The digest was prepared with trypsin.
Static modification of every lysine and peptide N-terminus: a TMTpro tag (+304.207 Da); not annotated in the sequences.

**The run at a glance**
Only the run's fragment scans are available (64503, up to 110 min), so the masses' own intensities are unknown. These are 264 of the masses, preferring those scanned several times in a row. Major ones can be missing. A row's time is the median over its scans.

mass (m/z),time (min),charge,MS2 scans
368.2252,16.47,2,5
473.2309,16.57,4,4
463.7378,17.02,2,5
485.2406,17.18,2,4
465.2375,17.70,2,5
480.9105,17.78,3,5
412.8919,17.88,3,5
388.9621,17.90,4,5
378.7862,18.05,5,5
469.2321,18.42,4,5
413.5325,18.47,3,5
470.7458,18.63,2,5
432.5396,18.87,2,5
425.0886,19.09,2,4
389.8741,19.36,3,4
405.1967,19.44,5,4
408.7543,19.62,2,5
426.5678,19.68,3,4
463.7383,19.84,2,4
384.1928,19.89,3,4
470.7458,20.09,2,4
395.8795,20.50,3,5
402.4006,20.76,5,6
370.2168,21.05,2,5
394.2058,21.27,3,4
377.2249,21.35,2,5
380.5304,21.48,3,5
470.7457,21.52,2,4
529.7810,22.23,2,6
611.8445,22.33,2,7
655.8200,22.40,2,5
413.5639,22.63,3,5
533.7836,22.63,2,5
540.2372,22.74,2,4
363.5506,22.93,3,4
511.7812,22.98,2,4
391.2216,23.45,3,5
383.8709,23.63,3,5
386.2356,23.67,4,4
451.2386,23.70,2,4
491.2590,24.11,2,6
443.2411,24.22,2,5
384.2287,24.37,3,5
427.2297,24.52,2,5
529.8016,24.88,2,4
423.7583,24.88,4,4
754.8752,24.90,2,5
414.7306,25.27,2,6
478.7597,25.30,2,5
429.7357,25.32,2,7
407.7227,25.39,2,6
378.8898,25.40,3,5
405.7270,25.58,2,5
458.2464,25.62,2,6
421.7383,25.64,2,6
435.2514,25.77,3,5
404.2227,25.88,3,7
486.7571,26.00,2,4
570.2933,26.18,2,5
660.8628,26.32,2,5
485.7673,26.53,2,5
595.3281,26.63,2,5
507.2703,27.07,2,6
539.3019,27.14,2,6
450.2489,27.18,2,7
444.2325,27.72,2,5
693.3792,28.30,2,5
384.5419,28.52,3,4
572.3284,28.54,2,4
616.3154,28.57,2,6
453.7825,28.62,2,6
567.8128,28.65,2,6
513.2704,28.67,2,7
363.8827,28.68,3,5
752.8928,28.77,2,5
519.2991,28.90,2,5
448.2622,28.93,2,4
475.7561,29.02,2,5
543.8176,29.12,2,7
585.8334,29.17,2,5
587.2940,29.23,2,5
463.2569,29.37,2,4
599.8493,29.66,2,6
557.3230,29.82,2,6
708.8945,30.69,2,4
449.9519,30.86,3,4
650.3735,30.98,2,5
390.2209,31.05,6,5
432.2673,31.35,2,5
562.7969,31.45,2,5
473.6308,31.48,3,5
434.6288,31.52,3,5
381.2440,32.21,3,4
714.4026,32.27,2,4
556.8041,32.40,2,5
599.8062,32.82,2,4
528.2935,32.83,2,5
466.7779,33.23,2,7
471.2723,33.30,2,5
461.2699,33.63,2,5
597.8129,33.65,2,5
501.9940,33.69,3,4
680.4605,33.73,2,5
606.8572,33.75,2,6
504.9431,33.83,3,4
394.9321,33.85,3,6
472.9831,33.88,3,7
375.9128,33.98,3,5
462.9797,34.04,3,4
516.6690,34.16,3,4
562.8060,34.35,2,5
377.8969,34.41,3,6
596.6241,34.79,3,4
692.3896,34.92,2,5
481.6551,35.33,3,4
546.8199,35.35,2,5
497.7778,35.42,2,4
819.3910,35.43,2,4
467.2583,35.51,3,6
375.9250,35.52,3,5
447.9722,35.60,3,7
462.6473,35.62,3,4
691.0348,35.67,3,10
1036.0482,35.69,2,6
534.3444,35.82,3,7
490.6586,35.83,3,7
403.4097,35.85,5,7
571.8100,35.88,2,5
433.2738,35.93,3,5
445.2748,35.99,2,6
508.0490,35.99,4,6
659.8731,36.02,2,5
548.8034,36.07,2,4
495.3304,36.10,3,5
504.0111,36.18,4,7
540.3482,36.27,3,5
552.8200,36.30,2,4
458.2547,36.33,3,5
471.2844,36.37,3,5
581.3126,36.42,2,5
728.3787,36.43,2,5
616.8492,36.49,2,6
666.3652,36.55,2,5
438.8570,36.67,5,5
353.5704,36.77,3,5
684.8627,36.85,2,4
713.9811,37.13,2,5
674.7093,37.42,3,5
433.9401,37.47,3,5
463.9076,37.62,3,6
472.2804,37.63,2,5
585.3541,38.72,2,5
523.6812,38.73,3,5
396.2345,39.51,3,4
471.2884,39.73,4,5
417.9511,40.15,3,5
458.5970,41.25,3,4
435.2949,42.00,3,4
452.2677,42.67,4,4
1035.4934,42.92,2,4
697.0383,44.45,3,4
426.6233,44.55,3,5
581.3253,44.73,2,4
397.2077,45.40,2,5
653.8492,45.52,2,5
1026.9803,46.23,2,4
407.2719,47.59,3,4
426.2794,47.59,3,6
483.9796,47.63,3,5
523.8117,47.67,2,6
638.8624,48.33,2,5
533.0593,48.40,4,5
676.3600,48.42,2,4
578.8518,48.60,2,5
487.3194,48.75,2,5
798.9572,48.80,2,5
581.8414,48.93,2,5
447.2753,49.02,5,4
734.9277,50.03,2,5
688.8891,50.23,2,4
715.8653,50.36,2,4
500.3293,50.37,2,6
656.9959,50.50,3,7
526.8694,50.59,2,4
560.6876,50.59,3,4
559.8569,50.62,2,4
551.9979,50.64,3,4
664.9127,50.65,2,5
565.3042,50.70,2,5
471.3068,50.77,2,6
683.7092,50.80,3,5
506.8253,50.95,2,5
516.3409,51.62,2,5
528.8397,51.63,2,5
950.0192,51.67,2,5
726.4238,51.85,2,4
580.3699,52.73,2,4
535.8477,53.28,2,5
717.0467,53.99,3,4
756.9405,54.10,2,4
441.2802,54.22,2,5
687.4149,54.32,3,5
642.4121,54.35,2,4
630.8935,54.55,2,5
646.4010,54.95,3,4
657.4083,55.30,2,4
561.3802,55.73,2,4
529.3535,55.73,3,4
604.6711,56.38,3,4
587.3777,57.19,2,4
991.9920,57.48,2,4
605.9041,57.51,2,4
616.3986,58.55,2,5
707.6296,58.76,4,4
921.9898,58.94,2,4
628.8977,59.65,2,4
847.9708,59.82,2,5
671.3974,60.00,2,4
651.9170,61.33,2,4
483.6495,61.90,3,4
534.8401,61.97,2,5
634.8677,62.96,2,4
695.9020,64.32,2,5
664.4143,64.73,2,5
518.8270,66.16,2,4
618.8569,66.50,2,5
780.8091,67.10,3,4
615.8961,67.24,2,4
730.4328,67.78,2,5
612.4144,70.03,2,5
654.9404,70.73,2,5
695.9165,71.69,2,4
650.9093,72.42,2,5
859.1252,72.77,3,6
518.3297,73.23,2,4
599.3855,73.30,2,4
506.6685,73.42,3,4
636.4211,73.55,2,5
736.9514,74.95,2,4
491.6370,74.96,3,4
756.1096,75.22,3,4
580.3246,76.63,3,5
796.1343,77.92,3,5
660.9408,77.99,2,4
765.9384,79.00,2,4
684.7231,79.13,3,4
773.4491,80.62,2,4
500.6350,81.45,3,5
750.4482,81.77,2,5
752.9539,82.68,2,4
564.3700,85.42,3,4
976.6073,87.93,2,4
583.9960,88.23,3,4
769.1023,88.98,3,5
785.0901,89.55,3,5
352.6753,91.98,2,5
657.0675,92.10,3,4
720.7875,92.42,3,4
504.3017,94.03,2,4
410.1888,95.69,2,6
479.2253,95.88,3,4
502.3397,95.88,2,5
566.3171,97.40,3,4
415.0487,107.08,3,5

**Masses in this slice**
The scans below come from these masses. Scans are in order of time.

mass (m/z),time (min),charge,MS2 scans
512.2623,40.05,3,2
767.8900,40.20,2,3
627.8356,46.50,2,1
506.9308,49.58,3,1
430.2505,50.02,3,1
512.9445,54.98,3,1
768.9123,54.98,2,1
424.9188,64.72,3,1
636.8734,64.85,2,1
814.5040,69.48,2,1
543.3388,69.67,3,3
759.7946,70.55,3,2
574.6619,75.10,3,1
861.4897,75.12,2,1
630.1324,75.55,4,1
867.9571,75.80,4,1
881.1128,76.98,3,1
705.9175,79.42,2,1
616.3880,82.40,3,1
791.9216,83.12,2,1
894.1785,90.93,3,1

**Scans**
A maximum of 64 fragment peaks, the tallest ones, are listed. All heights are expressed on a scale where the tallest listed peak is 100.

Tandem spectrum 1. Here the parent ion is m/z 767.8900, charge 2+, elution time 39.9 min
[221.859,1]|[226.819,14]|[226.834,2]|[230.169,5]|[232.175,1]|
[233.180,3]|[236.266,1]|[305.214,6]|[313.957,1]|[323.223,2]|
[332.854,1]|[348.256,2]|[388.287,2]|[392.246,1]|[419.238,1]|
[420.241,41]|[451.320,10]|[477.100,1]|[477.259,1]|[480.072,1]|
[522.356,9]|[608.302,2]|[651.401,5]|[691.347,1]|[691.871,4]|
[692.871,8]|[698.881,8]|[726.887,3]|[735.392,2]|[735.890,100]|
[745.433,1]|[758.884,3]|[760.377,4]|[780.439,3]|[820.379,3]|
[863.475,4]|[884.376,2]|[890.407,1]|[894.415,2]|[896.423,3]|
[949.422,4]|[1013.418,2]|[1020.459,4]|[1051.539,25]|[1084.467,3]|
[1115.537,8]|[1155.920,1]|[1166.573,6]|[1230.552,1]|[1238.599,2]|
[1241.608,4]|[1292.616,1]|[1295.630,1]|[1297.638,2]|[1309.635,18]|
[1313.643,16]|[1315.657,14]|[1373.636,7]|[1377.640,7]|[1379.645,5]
Peaks accounted for: y1 = 451.320; y2 = 522.356; y3 = 651.401; y4 = 780.439; y7 = 1115.537; b1 = 420.241; b2 = 477.259; b3 = 608.302; b5 = 884.376; b6 = 1013.418; b7 = 1084.467; y5-CH4SO = 863.475; y7-CH4SO = 1051.539; b5-CH4SO = 820.379; b6-CH4SO = 949.422; b7-CH4SO = 1020.459; a1 = 392.246; precursor-CH4SO²⁺ = 735.890; precursor-H2O²⁺ = 758.884; intact tag = 305.214
ID: N(+0.98)GMM(+15.99)EEAK
Est. probability: 98%
Other possibilities: none in contention

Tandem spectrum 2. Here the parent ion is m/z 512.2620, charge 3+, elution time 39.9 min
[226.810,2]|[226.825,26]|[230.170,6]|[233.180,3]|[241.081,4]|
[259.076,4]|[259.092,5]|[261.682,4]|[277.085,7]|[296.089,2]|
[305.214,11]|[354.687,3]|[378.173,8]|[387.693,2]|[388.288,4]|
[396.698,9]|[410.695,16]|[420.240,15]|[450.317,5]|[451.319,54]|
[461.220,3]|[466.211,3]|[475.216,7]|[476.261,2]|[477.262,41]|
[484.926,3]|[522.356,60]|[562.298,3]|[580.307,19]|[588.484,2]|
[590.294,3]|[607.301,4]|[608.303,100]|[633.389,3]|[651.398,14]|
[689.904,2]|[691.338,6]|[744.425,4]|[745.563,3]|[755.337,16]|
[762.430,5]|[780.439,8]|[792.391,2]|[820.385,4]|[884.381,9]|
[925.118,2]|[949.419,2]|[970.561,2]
The same neutral mass as scan 1, at another charge and at about the same time. Recurring here: scan 1's b1, b2, b3, b5, y1, y2, y3 and y4.
Peaks accounted for: y1 = 451.319; y2 = 522.356; y2²⁺ = 261.682; y3 = 651.398; y4 = 780.439; b1 = 420.240; b2 = 477.262; b3 = 608.303; b4 = 755.337; b5 = 884.381; y3-H2O = 633.389; y4-H2O = 762.430; b3-H2O = 590.294; b4-CH4SO = 691.338; b5-CH4SO = 820.385; b6-CH4SO = 949.419; a3 = 580.307; internal EE-H2O = 241.081; internal M(+15.99)E-H2O = 259.076; internal EE = 259.092; internal M(+15.99)E = 277.085; intact tag = 305.214
ID: N(+0.98)GMM(+15.99)EEAK
Est. probability: 99%
Other possibilities: none in contention

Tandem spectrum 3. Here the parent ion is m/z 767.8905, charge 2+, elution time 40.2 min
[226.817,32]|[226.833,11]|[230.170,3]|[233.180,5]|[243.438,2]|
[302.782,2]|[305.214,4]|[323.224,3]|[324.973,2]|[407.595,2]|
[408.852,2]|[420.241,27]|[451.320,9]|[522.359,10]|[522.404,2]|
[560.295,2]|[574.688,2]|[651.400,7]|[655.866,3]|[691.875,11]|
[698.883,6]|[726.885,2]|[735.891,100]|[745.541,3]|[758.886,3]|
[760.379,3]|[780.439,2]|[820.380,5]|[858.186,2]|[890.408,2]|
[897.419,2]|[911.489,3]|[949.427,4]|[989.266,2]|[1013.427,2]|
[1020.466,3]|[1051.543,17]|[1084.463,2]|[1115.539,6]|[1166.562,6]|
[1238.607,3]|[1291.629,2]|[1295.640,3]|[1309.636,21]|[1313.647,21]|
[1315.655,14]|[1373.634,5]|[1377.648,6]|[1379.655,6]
The same precursor as scan 1 and at about the same time. A modification may sit on another residue here, which would move the fragments between the two sites. Recurring here: scan 1's b1, b6, b7, y1, y2, y3, y4 and y7.
Peaks accounted for: y1 = 451.320; y2 = 522.359; y3 = 651.400; y4 = 780.439; y5 = 911.489; y7 = 1115.539; b1 = 420.241; b6 = 1013.427; b7 = 1084.463; y7-CH4SO = 1051.543; b5-CH4SO = 820.380; b6-CH4SO = 949.427; b7-CH4SO = 1020.466; precursor-CH4SO²⁺ = 735.891; precursor-H2O²⁺ = 758.886; intact tag = 305.214
ID: N(+0.98)GM(+15.99)MEEAK
Est. probability: 80%
Other possibilities: N(+0.98)GMM(+15.99)EEAK, 15%
The fragments leave the site open.

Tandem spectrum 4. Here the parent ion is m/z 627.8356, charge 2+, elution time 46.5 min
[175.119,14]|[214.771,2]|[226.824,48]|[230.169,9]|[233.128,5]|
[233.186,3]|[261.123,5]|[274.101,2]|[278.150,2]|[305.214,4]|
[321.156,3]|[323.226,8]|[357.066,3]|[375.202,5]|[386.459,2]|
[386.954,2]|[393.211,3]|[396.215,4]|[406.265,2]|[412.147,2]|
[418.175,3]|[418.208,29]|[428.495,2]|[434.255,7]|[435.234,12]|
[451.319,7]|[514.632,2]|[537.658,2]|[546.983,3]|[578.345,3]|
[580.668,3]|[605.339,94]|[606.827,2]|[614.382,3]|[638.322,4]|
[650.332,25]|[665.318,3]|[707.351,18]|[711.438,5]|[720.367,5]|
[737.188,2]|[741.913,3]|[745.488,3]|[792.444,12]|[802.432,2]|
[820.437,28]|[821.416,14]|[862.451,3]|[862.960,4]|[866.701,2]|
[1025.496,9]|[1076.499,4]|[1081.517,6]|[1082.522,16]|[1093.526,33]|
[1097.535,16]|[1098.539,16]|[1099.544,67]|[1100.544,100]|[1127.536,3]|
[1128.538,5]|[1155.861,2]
Peaks accounted for: y1 = 175.119; y3 = 435.234; y5 = 605.339; y6 = 720.367; y7 = 821.416; b1 = 434.255; b3 = 650.332; b4 = 707.351; b5 = 820.437; y2-NH3 = 321.156; y3-NH3 = 418.208; b5-H2O = 802.432; a1 = 406.265; a5 = 792.444; internal TDG = 274.101; intact tag = 305.214
ID: ETDGLPYR
Est. probability: 99%
Other possibilities: none in contention

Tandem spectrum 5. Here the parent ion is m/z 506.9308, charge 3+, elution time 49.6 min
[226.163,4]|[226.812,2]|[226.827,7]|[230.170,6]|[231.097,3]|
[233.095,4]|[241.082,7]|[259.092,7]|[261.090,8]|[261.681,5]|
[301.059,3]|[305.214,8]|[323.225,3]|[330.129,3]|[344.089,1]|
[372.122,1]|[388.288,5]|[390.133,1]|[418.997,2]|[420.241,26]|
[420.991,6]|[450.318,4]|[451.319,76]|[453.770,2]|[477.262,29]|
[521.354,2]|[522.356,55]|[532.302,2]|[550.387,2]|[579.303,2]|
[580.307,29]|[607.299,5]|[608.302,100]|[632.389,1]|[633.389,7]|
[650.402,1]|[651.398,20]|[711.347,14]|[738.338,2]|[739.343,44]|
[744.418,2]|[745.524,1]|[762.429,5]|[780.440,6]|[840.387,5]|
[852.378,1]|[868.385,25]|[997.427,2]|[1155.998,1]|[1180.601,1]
Relative to scan 2, this peptide measures about 15.99 Da lighter. Shared peaks include that scan's b1, b2, b3, y1, y2, y2²⁺, y3 and y4. Moved by the same mass: scan 2's b4 to 739.343, b5 to 868.385.
Peaks accounted for: y1 = 451.319; y1²⁺ = 226.163; y2 = 522.356; y2²⁺ = 261.681; y3 = 651.398; y4 = 780.440; b1 = 420.241; b2 = 477.262; b3 = 608.302; b4 = 739.343; b5 = 868.385; b6 = 997.427; y3-H2O = 633.389; y4-H2O = 762.429; a3 = 580.307; a4 = 711.347; a5 = 840.387; internal EE-CO = 231.097; internal ME-CO = 233.095; internal EE-H2O = 241.082; internal EE = 259.092; internal ME = 261.090; internal EEA = 330.129; internal MEE-H2O = 372.122; internal MEE = 390.133; intact tag = 305.214
ID: N(+0.98)GMMEEAK
Est. probability: 99%
Other possibilities: none in contention

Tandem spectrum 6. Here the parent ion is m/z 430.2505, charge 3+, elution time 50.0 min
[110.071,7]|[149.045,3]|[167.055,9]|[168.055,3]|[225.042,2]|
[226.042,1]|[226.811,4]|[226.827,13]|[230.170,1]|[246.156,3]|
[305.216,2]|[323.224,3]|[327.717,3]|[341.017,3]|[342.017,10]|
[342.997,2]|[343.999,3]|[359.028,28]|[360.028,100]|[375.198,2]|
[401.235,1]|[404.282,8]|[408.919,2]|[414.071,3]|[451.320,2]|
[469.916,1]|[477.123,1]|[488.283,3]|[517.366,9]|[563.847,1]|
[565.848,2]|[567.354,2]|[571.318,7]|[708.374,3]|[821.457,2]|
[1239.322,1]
Peaks accounted for: y2 = 246.156; y3 = 375.198; y4 = 488.283; b1 = 404.282; b2 = 517.366; b3²⁺ = 327.717; b4²⁺ = 401.235; y5-CH4SO = 571.318; y6-CH4SO = 708.374; y7-CH4SO = 821.457; precursor-CH4SO³⁺ = 408.919; imm H = 110.071; intact tag = 305.216
ID: VLHM(+15.99)LEAR
Est. probability: 90%
Other possibilities: none in contention

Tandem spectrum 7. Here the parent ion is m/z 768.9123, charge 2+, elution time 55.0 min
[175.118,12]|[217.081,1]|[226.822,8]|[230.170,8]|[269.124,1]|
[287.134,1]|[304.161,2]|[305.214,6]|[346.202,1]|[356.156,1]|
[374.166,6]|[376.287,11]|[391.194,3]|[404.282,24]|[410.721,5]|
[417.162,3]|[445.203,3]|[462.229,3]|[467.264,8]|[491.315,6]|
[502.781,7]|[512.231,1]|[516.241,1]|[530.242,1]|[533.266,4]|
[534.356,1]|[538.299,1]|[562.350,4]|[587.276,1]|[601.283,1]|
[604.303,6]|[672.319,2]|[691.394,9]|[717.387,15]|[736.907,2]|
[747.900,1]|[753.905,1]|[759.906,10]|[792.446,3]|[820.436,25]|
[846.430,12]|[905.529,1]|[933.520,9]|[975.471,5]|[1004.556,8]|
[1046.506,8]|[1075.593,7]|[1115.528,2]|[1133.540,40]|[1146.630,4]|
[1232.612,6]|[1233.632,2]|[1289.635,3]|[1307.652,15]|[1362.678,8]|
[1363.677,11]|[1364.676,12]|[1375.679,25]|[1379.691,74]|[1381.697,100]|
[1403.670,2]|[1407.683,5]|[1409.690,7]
Peaks accounted for: y1 = 175.118; y2 = 304.161; y3 = 391.194; y4 = 462.229; y5 = 533.266; y6 = 604.303; y7 = 717.387; y8 = 846.430; y9 = 975.471; y10 = 1046.506; y11 = 1133.540; b1 = 404.282; b2 = 491.315; b3 = 562.350; b4 = 691.394; b5 = 820.436; b6 = 933.520; b7 = 1004.556; b8 = 1075.593; b9 = 1146.630; y2-NH3 = 287.134; y3-NH3 = 374.166; y4-NH3 = 445.203; y5-NH3 = 516.241; y6-NH3 = 587.276; y11-H2O = 1115.528; a1 = 376.287; a3 = 534.356; a5 = 792.446; a6 = 905.529; precursor-H2O²⁺ = 759.906; internal SE = 217.081; internal SAEE = 417.162; intact tag = 305.214
ID: VSAEEIAAASER
Est. probability: 99%
Other possibilities: none in contention

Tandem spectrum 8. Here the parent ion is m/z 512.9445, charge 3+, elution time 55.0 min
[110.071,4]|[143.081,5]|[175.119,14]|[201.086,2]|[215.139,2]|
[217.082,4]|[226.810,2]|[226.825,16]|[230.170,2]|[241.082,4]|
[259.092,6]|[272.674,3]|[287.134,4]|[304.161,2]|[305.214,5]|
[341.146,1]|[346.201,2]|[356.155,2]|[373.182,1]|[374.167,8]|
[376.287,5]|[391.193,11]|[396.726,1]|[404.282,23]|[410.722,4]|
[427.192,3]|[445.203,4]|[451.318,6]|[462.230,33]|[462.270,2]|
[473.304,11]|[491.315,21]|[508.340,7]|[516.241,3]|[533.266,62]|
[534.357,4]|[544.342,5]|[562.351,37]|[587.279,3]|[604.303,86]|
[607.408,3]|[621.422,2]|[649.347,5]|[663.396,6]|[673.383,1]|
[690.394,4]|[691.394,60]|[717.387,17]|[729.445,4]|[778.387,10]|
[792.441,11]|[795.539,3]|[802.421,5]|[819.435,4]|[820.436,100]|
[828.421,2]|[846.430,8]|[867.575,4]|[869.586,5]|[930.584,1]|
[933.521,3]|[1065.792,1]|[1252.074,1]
Same neutral mass as scan 7, at another charge and at about the same time. Recurring here: that scan's y1, y2, y3, y4, y5, y6, y7 and y8.
Peaks accounted for: y1 = 175.119; y2 = 304.161; y3 = 391.193; y4 = 462.230; y5 = 533.266; y6 = 604.303; y7 = 717.387; y8 = 846.430; b1 = 404.282; b2 = 491.315; b3 = 562.351; b4 = 691.394; b5 = 820.436; b6 = 933.521; y2-NH3 = 287.134; y3-H2O = 373.182; y3-NH3 = 374.167; y4-NH3 = 445.203; y5-NH3 = 516.241; y6-NH3 = 587.279; y8-H2O = 828.421; b2-H2O = 473.304; b3-H2O = 544.342; b4-H2O = 673.383; b5-H2O = 802.421; a1 = 376.287; a3 = 534.357; a4 = 663.396; a5 = 792.441; internal AA = 143.081; internal AE = 201.086; internal SE = 217.082; internal EE-H2O = 241.082; internal EE = 259.092; intact tag = 305.214
ID: VSAEEIAAASER
Est. probability: 99%
Other possibilities: none in contention

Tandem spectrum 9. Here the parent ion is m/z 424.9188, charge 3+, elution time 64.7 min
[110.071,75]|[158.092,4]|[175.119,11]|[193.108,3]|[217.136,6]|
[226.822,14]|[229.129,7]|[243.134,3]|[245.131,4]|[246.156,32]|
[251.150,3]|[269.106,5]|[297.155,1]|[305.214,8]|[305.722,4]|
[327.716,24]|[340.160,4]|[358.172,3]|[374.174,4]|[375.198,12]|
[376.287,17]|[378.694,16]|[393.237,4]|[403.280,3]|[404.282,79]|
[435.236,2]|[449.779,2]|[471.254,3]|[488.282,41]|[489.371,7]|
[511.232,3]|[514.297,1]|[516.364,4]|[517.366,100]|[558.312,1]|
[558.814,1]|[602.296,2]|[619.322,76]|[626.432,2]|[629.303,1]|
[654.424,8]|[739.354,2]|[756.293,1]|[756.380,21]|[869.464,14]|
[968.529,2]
Compared with scan 6, the neutral mass is about 16.00 Da lighter. Recurring here: that scan's b1, b2, b3²⁺, y2, y3 and y4. Moved by the same mass, divided by the ion's charge: scan 6's b4²⁺ to 393.237.
Peaks accounted for: y1 = 175.119; y2 = 246.156; y3 = 375.198; y4 = 488.282; y5 = 619.322; y6 = 756.380; y6²⁺ = 378.694; y7 = 869.464; y7²⁺ = 435.236; b1 = 404.282; b2 = 517.366; b3 = 654.424; b3²⁺ = 327.716; b4²⁺ = 393.237; b5²⁺ = 449.779; b6²⁺ = 514.297; y1-NH3 = 158.092; y2-NH3 = 229.129; y3-NH3 = 358.172; y4-NH3 = 471.254; y5-NH3 = 602.296; y6-NH3 = 739.354; a1 = 376.287; a2 = 489.371; a3 = 626.432; internal ML-CO = 217.136; internal LE = 243.134; internal ML = 245.131; internal LH = 251.150; internal HM = 269.106; internal MLE = 374.174; internal HMLE = 511.232; imm H = 110.071; intact tag = 305.214
ID: VLHMLEAR
Est. probability: 99%
Other possibilities: none in contention

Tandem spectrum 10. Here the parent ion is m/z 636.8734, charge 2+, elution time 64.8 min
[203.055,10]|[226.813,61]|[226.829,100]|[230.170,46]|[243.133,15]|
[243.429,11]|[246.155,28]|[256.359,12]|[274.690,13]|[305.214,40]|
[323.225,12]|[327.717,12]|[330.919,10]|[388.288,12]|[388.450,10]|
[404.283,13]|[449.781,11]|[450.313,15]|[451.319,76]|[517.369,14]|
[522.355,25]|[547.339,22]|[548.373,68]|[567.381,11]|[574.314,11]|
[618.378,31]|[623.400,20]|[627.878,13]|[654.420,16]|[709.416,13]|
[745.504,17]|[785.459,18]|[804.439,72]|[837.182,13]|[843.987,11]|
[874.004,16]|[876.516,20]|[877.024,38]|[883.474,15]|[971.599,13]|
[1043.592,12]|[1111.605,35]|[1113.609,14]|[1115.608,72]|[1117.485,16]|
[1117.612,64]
Same neutral mass as scan 9, at another charge and at about the same time. The peaks in common include scan 9's b1, b2, b3, b5²⁺ and y2.
Peaks accounted for: y2 = 246.155; b1 = 404.283; b2 = 517.369; b3 = 654.420; b4 = 785.459; b5²⁺ = 449.781; precursor-H2O²⁺ = 627.878; intact tag = 305.214
ID: VLHMLEAR
Est. probability: 90%
Other possibilities: none in contention

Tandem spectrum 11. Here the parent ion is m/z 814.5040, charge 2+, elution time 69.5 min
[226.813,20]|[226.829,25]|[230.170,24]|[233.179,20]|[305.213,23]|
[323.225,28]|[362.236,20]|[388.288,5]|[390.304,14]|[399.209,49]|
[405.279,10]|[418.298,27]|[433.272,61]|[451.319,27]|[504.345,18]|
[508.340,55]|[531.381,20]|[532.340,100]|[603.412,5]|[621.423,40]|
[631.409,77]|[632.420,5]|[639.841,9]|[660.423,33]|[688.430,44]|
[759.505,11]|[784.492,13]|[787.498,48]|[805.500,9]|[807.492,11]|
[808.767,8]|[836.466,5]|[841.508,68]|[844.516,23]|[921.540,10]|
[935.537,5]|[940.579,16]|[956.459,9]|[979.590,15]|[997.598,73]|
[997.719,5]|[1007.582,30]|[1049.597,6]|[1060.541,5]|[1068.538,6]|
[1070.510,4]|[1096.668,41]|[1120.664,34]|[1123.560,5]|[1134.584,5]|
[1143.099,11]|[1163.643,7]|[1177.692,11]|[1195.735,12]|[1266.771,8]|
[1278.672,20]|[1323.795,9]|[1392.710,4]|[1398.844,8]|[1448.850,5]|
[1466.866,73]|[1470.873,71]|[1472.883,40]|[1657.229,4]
Peaks accounted for: y1 = 451.319; y2 = 508.340; y3 = 621.423; y4 = 784.492; y5 = 841.508; y6 = 940.579; y7 = 997.598; y8 = 1096.668; y9 = 1195.735; y10 = 1266.771; b1 = 362.236; b2 = 433.272; b3 = 532.340; b4 = 631.409; b5 = 688.430; b6 = 787.498; b7 = 844.516; b8 = 1007.582; b9 = 1120.664; b10 = 1177.692; y3-H2O = 603.412; a2 = 405.279; a3 = 504.345; a6 = 759.505; a8 = 979.590; precursor-H2O²⁺ = 805.500; intact tag = 305.213
ID: GAVVGVGYLGK
Est. probability: 99%
Other possibilities: none in contention

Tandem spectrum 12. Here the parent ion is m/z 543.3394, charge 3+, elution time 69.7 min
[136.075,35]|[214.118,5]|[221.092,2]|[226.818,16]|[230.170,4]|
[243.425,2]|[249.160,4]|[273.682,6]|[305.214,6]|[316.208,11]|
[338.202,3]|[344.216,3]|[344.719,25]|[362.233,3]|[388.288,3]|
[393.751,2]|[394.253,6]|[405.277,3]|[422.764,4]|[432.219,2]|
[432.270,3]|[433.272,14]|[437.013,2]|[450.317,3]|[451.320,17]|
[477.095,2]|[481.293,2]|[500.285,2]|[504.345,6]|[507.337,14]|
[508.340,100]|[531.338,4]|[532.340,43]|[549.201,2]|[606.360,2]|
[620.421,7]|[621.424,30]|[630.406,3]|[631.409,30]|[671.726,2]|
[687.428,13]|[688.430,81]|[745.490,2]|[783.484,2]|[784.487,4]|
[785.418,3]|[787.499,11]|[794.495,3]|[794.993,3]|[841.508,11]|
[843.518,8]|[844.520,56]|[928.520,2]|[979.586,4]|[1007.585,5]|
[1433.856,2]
Same neutral mass as scan 11, in a different charge state and at about the same time. Shared peaks include scan 11's b6, b7, b8, y1, y2, y3, y4 and y5.
Peaks accounted for: y1 = 451.320; y2 = 508.340; y3 = 621.424; y4 = 784.487; y5 = 841.508; b1 = 362.233; b2 = 433.272; b3 = 532.340; b4 = 631.409; b5 = 688.430; b6 = 787.499; b7 = 844.520; b8 = 1007.585; a2 = 405.277; a3 = 504.345; a8 = 979.586; internal GVG = 214.118; internal GY = 221.092; imm Y = 136.075; intact tag = 305.214
ID: GAVVGVGYLGK
Est. probability: 99%
Other possibilities: none in contention

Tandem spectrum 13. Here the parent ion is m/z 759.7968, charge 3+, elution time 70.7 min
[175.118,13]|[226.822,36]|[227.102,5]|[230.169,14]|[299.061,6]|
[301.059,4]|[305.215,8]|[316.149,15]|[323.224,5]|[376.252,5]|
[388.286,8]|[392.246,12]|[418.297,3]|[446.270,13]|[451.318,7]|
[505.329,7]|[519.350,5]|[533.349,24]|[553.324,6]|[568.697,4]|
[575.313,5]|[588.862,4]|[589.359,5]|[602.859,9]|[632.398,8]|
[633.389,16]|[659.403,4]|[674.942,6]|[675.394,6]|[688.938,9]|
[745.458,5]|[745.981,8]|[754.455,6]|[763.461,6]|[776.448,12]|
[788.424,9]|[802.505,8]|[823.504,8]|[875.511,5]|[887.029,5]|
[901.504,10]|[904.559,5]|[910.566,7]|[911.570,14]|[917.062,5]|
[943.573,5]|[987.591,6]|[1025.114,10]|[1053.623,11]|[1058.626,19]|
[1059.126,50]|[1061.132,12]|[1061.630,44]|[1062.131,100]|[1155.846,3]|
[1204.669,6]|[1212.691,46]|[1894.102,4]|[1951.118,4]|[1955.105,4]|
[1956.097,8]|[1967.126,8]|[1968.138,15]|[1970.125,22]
Peaks accounted for: y1 = 175.118; y4 = 446.270; y5 = 575.313; y7 = 788.424; y8 = 901.504; y11 = 1212.691; y13²⁺ = 887.029; y14²⁺ = 943.573; b1 = 392.246; b2 = 505.329; b3 = 633.389; b4²⁺ = 533.349; b6²⁺ = 632.398; b7²⁺ = 688.938; b9²⁺ = 802.505; intact tag = 305.215
ID: SLQKPTILNVETVAR
Est. probability: 99%
Other possibilities: none in contention

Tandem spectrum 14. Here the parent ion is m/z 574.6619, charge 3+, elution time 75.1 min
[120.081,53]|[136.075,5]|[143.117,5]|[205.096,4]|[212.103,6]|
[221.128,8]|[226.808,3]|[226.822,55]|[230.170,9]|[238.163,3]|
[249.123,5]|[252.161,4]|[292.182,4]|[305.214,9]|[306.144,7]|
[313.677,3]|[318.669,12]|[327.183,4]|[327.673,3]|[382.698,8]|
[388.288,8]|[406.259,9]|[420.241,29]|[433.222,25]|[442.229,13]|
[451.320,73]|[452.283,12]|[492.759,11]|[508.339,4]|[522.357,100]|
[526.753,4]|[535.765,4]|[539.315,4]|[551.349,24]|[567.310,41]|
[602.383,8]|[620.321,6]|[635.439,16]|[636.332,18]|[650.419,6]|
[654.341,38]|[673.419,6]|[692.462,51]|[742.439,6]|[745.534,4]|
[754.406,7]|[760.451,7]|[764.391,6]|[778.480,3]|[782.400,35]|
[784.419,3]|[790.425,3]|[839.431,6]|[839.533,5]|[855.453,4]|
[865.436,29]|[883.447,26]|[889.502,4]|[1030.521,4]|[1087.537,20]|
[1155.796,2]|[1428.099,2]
Peaks accounted for: y1 = 451.320; y2 = 522.357; y3 = 635.439; y4 = 692.462; y5 = 839.533; b1 = 420.241; b2 = 567.310; b3 = 654.341; b4 = 782.400; b5 = 883.447; b6 = 1030.521; b7 = 1087.537; b3-H2O = 636.332; b4-H2O = 764.391; b5-H2O = 865.436; a2 = 539.315; a4 = 754.406; a5 = 855.453; internal FG = 205.096; internal TF-CO = 221.128; internal TF = 249.123; internal TFG = 306.144; imm F = 120.081; intact tag = 305.214
ID: DFSQTFGLAK
Est. probability: 99%
Other possibilities: none in contention

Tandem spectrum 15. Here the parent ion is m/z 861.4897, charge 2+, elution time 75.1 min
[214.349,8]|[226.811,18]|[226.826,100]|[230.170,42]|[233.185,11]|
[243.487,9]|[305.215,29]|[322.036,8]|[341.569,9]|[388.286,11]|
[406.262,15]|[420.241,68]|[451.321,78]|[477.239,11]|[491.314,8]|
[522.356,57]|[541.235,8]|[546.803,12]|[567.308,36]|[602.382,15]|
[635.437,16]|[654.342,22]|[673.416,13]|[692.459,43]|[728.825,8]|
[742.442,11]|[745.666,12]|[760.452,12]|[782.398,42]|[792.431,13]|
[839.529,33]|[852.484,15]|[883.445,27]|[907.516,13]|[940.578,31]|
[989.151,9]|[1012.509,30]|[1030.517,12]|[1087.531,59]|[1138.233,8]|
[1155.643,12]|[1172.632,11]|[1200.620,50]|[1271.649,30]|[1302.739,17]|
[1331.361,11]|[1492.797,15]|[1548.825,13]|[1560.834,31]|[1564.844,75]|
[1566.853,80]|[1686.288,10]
The same neutral mass as scan 14, in a different charge state and at about the same time. Shared peaks include scan 14's b5, b6, b7, y1, y2, y3, y4 and y5.
Peaks accounted for: y1 = 451.321; y2 = 522.356; y3 = 635.437; y4 = 692.459; y5 = 839.529; y6 = 940.578; y9 = 1302.739; b1 = 420.241; b2 = 567.308; b3 = 654.342; b4 = 782.398; b5 = 883.445; b6 = 1030.517; b7 = 1087.531; b8 = 1200.620; b9 = 1271.649; b6-H2O = 1012.509; precursor-H2O²⁺ = 852.484; intact tag = 305.215
ID: DFSQTFGLAK
Est. probability: 99%
Other possibilities: none in contention

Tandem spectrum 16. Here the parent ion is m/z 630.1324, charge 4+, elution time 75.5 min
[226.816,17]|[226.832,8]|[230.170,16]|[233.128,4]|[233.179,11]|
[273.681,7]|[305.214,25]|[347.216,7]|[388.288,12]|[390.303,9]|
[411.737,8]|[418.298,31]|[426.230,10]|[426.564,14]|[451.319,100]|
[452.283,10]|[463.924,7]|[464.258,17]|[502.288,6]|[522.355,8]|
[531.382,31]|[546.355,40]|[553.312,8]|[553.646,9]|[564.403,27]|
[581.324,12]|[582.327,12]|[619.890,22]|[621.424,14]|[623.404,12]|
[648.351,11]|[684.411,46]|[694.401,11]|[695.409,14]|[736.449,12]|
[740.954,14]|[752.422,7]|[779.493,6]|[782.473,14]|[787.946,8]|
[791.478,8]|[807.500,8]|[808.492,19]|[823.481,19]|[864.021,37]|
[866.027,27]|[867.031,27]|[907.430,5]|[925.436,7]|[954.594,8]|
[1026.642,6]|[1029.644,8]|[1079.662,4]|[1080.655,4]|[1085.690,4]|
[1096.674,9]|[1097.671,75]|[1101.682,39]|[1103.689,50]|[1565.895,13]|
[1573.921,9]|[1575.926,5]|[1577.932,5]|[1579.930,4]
Peaks accounted for: y1 = 451.319; y2 = 564.403; y3 = 621.424; y4 = 736.449; y5 = 823.481; b1 = 418.298; b2 = 546.355; b5²⁺ = 619.890; b6²⁺ = 684.411; b7²⁺ = 740.954; b8²⁺ = 791.478; b8-H2O²⁺ = 782.473; a1 = 390.303; intact tag = 305.214
ID: LQPYKEITLSN(+0.98)GLK
Est. probability: 99%
Other possibilities: none in contention

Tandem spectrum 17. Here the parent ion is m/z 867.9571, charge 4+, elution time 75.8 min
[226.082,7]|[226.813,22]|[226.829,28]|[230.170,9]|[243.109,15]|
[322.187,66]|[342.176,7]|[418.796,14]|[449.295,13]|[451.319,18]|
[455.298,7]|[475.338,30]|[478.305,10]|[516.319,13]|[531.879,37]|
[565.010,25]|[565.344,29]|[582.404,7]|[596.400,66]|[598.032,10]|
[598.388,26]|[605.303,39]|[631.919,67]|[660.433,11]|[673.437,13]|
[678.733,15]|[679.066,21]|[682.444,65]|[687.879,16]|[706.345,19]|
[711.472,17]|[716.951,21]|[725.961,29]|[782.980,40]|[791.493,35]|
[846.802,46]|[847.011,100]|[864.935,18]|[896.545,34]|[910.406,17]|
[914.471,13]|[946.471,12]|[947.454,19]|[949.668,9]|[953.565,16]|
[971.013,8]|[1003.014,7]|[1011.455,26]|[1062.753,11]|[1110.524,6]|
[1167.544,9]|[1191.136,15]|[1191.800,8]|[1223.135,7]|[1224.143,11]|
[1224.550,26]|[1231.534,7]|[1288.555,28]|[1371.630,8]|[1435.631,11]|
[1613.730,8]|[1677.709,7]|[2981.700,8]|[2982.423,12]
Peaks accounted for: y2 = 322.187; y5 = 605.303; y6 = 706.345; y8 = 910.406; y9 = 1011.455; y11 = 1231.534; y12 = 1288.555; y13 = 1435.631; b2²⁺ = 418.796; b3 = 949.668; b3²⁺ = 475.338; b4 = 1062.753; b4²⁺ = 531.879; b5 = 1191.800; b5²⁺ = 596.400; b6²⁺ = 631.919; b7²⁺ = 682.444; b8²⁺ = 725.961; b9²⁺ = 782.980; b10²⁺ = 847.011; b11²⁺ = 896.545; b12²⁺ = 953.565; y9-CH4SO = 947.454; y10-CH4SO = 1110.524; y11-CH4SO = 1167.544; y13-CH4SO = 1371.630; y15-CH4SO = 1613.730; b7-H2O²⁺ = 673.437; b8-H2O²⁺ = 716.951; internal NQ = 243.109; internal NQV = 342.176
ID: KVLIEATSNQVNQFGGYTGM(+15.99)TPADFR
Est. probability: 99%
Other possibilities: none in contention

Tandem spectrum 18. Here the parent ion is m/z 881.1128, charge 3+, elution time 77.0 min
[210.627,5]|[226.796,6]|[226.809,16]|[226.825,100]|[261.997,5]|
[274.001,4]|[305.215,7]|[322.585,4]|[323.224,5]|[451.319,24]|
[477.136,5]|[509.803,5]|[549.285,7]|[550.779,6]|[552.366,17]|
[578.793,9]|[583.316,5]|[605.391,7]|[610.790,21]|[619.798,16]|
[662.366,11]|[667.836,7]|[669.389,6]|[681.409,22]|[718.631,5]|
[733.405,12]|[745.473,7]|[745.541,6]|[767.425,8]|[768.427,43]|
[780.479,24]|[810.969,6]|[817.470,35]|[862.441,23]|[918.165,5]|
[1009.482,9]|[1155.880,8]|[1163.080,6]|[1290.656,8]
Peaks accounted for: y1 = 451.319; y2 = 552.366; y3 = 681.409; y4 = 780.479; y8 = 1290.656; b2 = 549.285; b3 = 662.366; b4 = 733.405; b5 = 862.441; b6 = 1009.482; intact tag = 305.215
ID: EDIAEM(+15.99)QTIYDTMVETK
Est. probability: 99%
Other possibilities: none in contention

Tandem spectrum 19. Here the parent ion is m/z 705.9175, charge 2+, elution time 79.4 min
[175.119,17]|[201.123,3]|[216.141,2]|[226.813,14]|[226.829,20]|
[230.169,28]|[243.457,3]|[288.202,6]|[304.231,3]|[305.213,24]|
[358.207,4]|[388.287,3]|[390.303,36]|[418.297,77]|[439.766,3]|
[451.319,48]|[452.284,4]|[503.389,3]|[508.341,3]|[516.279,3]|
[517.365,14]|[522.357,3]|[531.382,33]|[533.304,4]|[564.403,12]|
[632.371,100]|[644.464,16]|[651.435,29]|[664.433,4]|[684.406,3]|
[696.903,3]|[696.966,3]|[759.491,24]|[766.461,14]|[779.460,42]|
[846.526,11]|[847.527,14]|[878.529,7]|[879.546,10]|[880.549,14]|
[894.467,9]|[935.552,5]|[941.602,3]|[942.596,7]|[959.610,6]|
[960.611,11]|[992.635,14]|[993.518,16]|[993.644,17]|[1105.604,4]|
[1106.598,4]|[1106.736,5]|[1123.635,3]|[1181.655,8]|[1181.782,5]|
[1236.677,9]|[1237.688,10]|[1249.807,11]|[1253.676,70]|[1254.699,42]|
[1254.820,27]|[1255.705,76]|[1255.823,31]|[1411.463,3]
Peaks accounted for: y1 = 175.119; y2 = 288.202; y5 = 533.304; y6 = 632.371; y8 = 894.467; b1 = 418.297; b2 = 517.365; b3 = 664.433; b4 = 779.460; b5 = 878.529; b6 = 935.552; b8 = 1123.635; y3-NH3 = 358.207; y5-NH3 = 516.279; a1 = 390.303; intact tag = 305.213
ID: LVFDVGTSIR
Est. probability: 99%
Other possibilities: none in contention
Probably co-isolated: IILDSIK (2+, m/z 705.46): y1 = 451.319; b2 = 531.382; y2 = 564.403; b3 = 644.464; y3 = 651.435; b4 = 759.491; y4 = 766.461; b5 = 846.526; y5 = 879.546; b6 = 959.610; y6 = 992.635

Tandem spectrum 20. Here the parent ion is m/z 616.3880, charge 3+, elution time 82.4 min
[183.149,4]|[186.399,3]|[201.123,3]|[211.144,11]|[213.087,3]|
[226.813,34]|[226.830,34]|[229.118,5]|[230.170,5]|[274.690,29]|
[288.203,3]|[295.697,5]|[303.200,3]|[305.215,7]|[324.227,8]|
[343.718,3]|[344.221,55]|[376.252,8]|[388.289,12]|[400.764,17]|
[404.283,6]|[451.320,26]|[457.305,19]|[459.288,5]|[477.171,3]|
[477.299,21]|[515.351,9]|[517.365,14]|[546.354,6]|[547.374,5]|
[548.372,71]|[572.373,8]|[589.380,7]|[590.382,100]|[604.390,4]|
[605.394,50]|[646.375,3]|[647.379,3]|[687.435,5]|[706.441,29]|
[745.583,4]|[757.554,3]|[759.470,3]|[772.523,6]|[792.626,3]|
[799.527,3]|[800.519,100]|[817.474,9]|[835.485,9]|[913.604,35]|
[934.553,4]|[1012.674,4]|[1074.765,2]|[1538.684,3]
Peaks accounted for: y1 = 451.320; y2 = 548.372; y2²⁺ = 274.690; y3 = 605.394; y3²⁺ = 303.200; y4 = 706.441; y5 = 835.485; y6 = 934.553; b1 = 376.252; b2 = 477.299; b3 = 590.382; b4 = 687.435; b5 = 800.519; b6 = 913.604; b7 = 1012.674; y5-H2O = 817.474; b2-H2O = 459.288; b3-H2O = 572.373; a5 = 772.523; internal IP-CO = 183.149; internal VE-CO = 201.123; internal IP = 211.144; internal VE = 229.118; internal IPL = 324.227; intact tag = 305.215
ID: ATIPLLVETGPK
Est. probability: 99%
Other possibilities: none in contention

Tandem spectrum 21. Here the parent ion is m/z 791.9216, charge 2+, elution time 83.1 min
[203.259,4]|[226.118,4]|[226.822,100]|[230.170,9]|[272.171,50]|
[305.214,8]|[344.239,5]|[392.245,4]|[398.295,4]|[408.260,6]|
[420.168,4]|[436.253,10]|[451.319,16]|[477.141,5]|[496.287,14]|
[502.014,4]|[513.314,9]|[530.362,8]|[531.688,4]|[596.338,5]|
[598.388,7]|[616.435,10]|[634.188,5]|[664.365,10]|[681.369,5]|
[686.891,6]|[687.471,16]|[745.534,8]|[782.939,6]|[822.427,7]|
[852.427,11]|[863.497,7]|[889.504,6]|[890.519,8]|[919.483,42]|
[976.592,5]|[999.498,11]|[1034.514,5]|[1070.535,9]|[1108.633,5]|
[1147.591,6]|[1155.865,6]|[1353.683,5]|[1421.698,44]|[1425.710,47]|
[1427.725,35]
Peaks accounted for: y4 = 513.314; y8 = 919.483; y9 = 1034.514; y10 = 1147.591; b1 = 436.253; b3 = 664.365; b5 = 852.427; b6 = 999.498; b7 = 1070.535; y4-NH3 = 496.287; a1 = 408.260; intact tag = 305.214
ID: MLDMGFAPQLR
Est. probability: 99%
Other possibilities: none in contention

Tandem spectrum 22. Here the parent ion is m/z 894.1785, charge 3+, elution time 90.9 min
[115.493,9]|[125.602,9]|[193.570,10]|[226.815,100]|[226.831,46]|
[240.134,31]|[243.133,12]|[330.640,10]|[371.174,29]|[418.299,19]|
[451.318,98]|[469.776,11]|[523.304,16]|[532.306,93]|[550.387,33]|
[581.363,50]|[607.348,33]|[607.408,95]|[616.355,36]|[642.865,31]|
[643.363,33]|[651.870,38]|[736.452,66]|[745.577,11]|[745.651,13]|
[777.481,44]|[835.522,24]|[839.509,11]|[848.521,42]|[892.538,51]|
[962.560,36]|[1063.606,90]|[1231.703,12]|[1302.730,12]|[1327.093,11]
Peaks accounted for: y1 = 451.318; y2 = 550.387; y3 = 607.408; y4 = 736.452; y5 = 835.522; y6 = 892.538; b1 = 418.299; b2 = 581.363; b4 = 777.481; b5 = 848.521; b6 = 962.560; b7 = 1063.606; b9 = 1231.703; b10 = 1302.730; internal PAA = 240.134; internal LE = 243.133; internal PAAM = 371.174
ID: LYPVANTPAAMLELGVEGVK
Est. probability: 99%
Other possibilities: none in contention

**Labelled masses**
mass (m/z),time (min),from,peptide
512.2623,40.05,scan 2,N(+0.98)GMM(+15.99)EEAK
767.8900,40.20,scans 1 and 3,N(+0.98)GMM(+15.99)EEAK
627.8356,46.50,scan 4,ETDGLPYR
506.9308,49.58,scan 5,N(+0.98)GMMEEAK
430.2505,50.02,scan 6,VLHM(+15.99)LEAR
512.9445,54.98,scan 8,VSAEEIAAASER
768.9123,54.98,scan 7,VSAEEIAAASER
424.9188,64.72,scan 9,VLHMLEAR
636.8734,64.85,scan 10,VLHMLEAR
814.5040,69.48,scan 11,GAVVGVGYLGK
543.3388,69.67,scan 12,GAVVGVGYLGK
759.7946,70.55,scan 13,SLQKPTILNVETVAR
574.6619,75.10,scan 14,DFSQTFGLAK
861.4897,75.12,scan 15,DFSQTFGLAK
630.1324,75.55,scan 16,LQPYKEITLSN(+0.98)GLK
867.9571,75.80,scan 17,KVLIEATSNQVNQFGGYTGM(+15.99)TPADFR
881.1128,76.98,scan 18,EDIAEM(+15.99)QTIYDTMVETK
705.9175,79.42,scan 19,LVFDVGTSIR
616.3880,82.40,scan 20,ATIPLLVETGPK
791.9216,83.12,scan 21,MLDMGFAPQLR
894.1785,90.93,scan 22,LYPVANTPAAMLELGVEGVK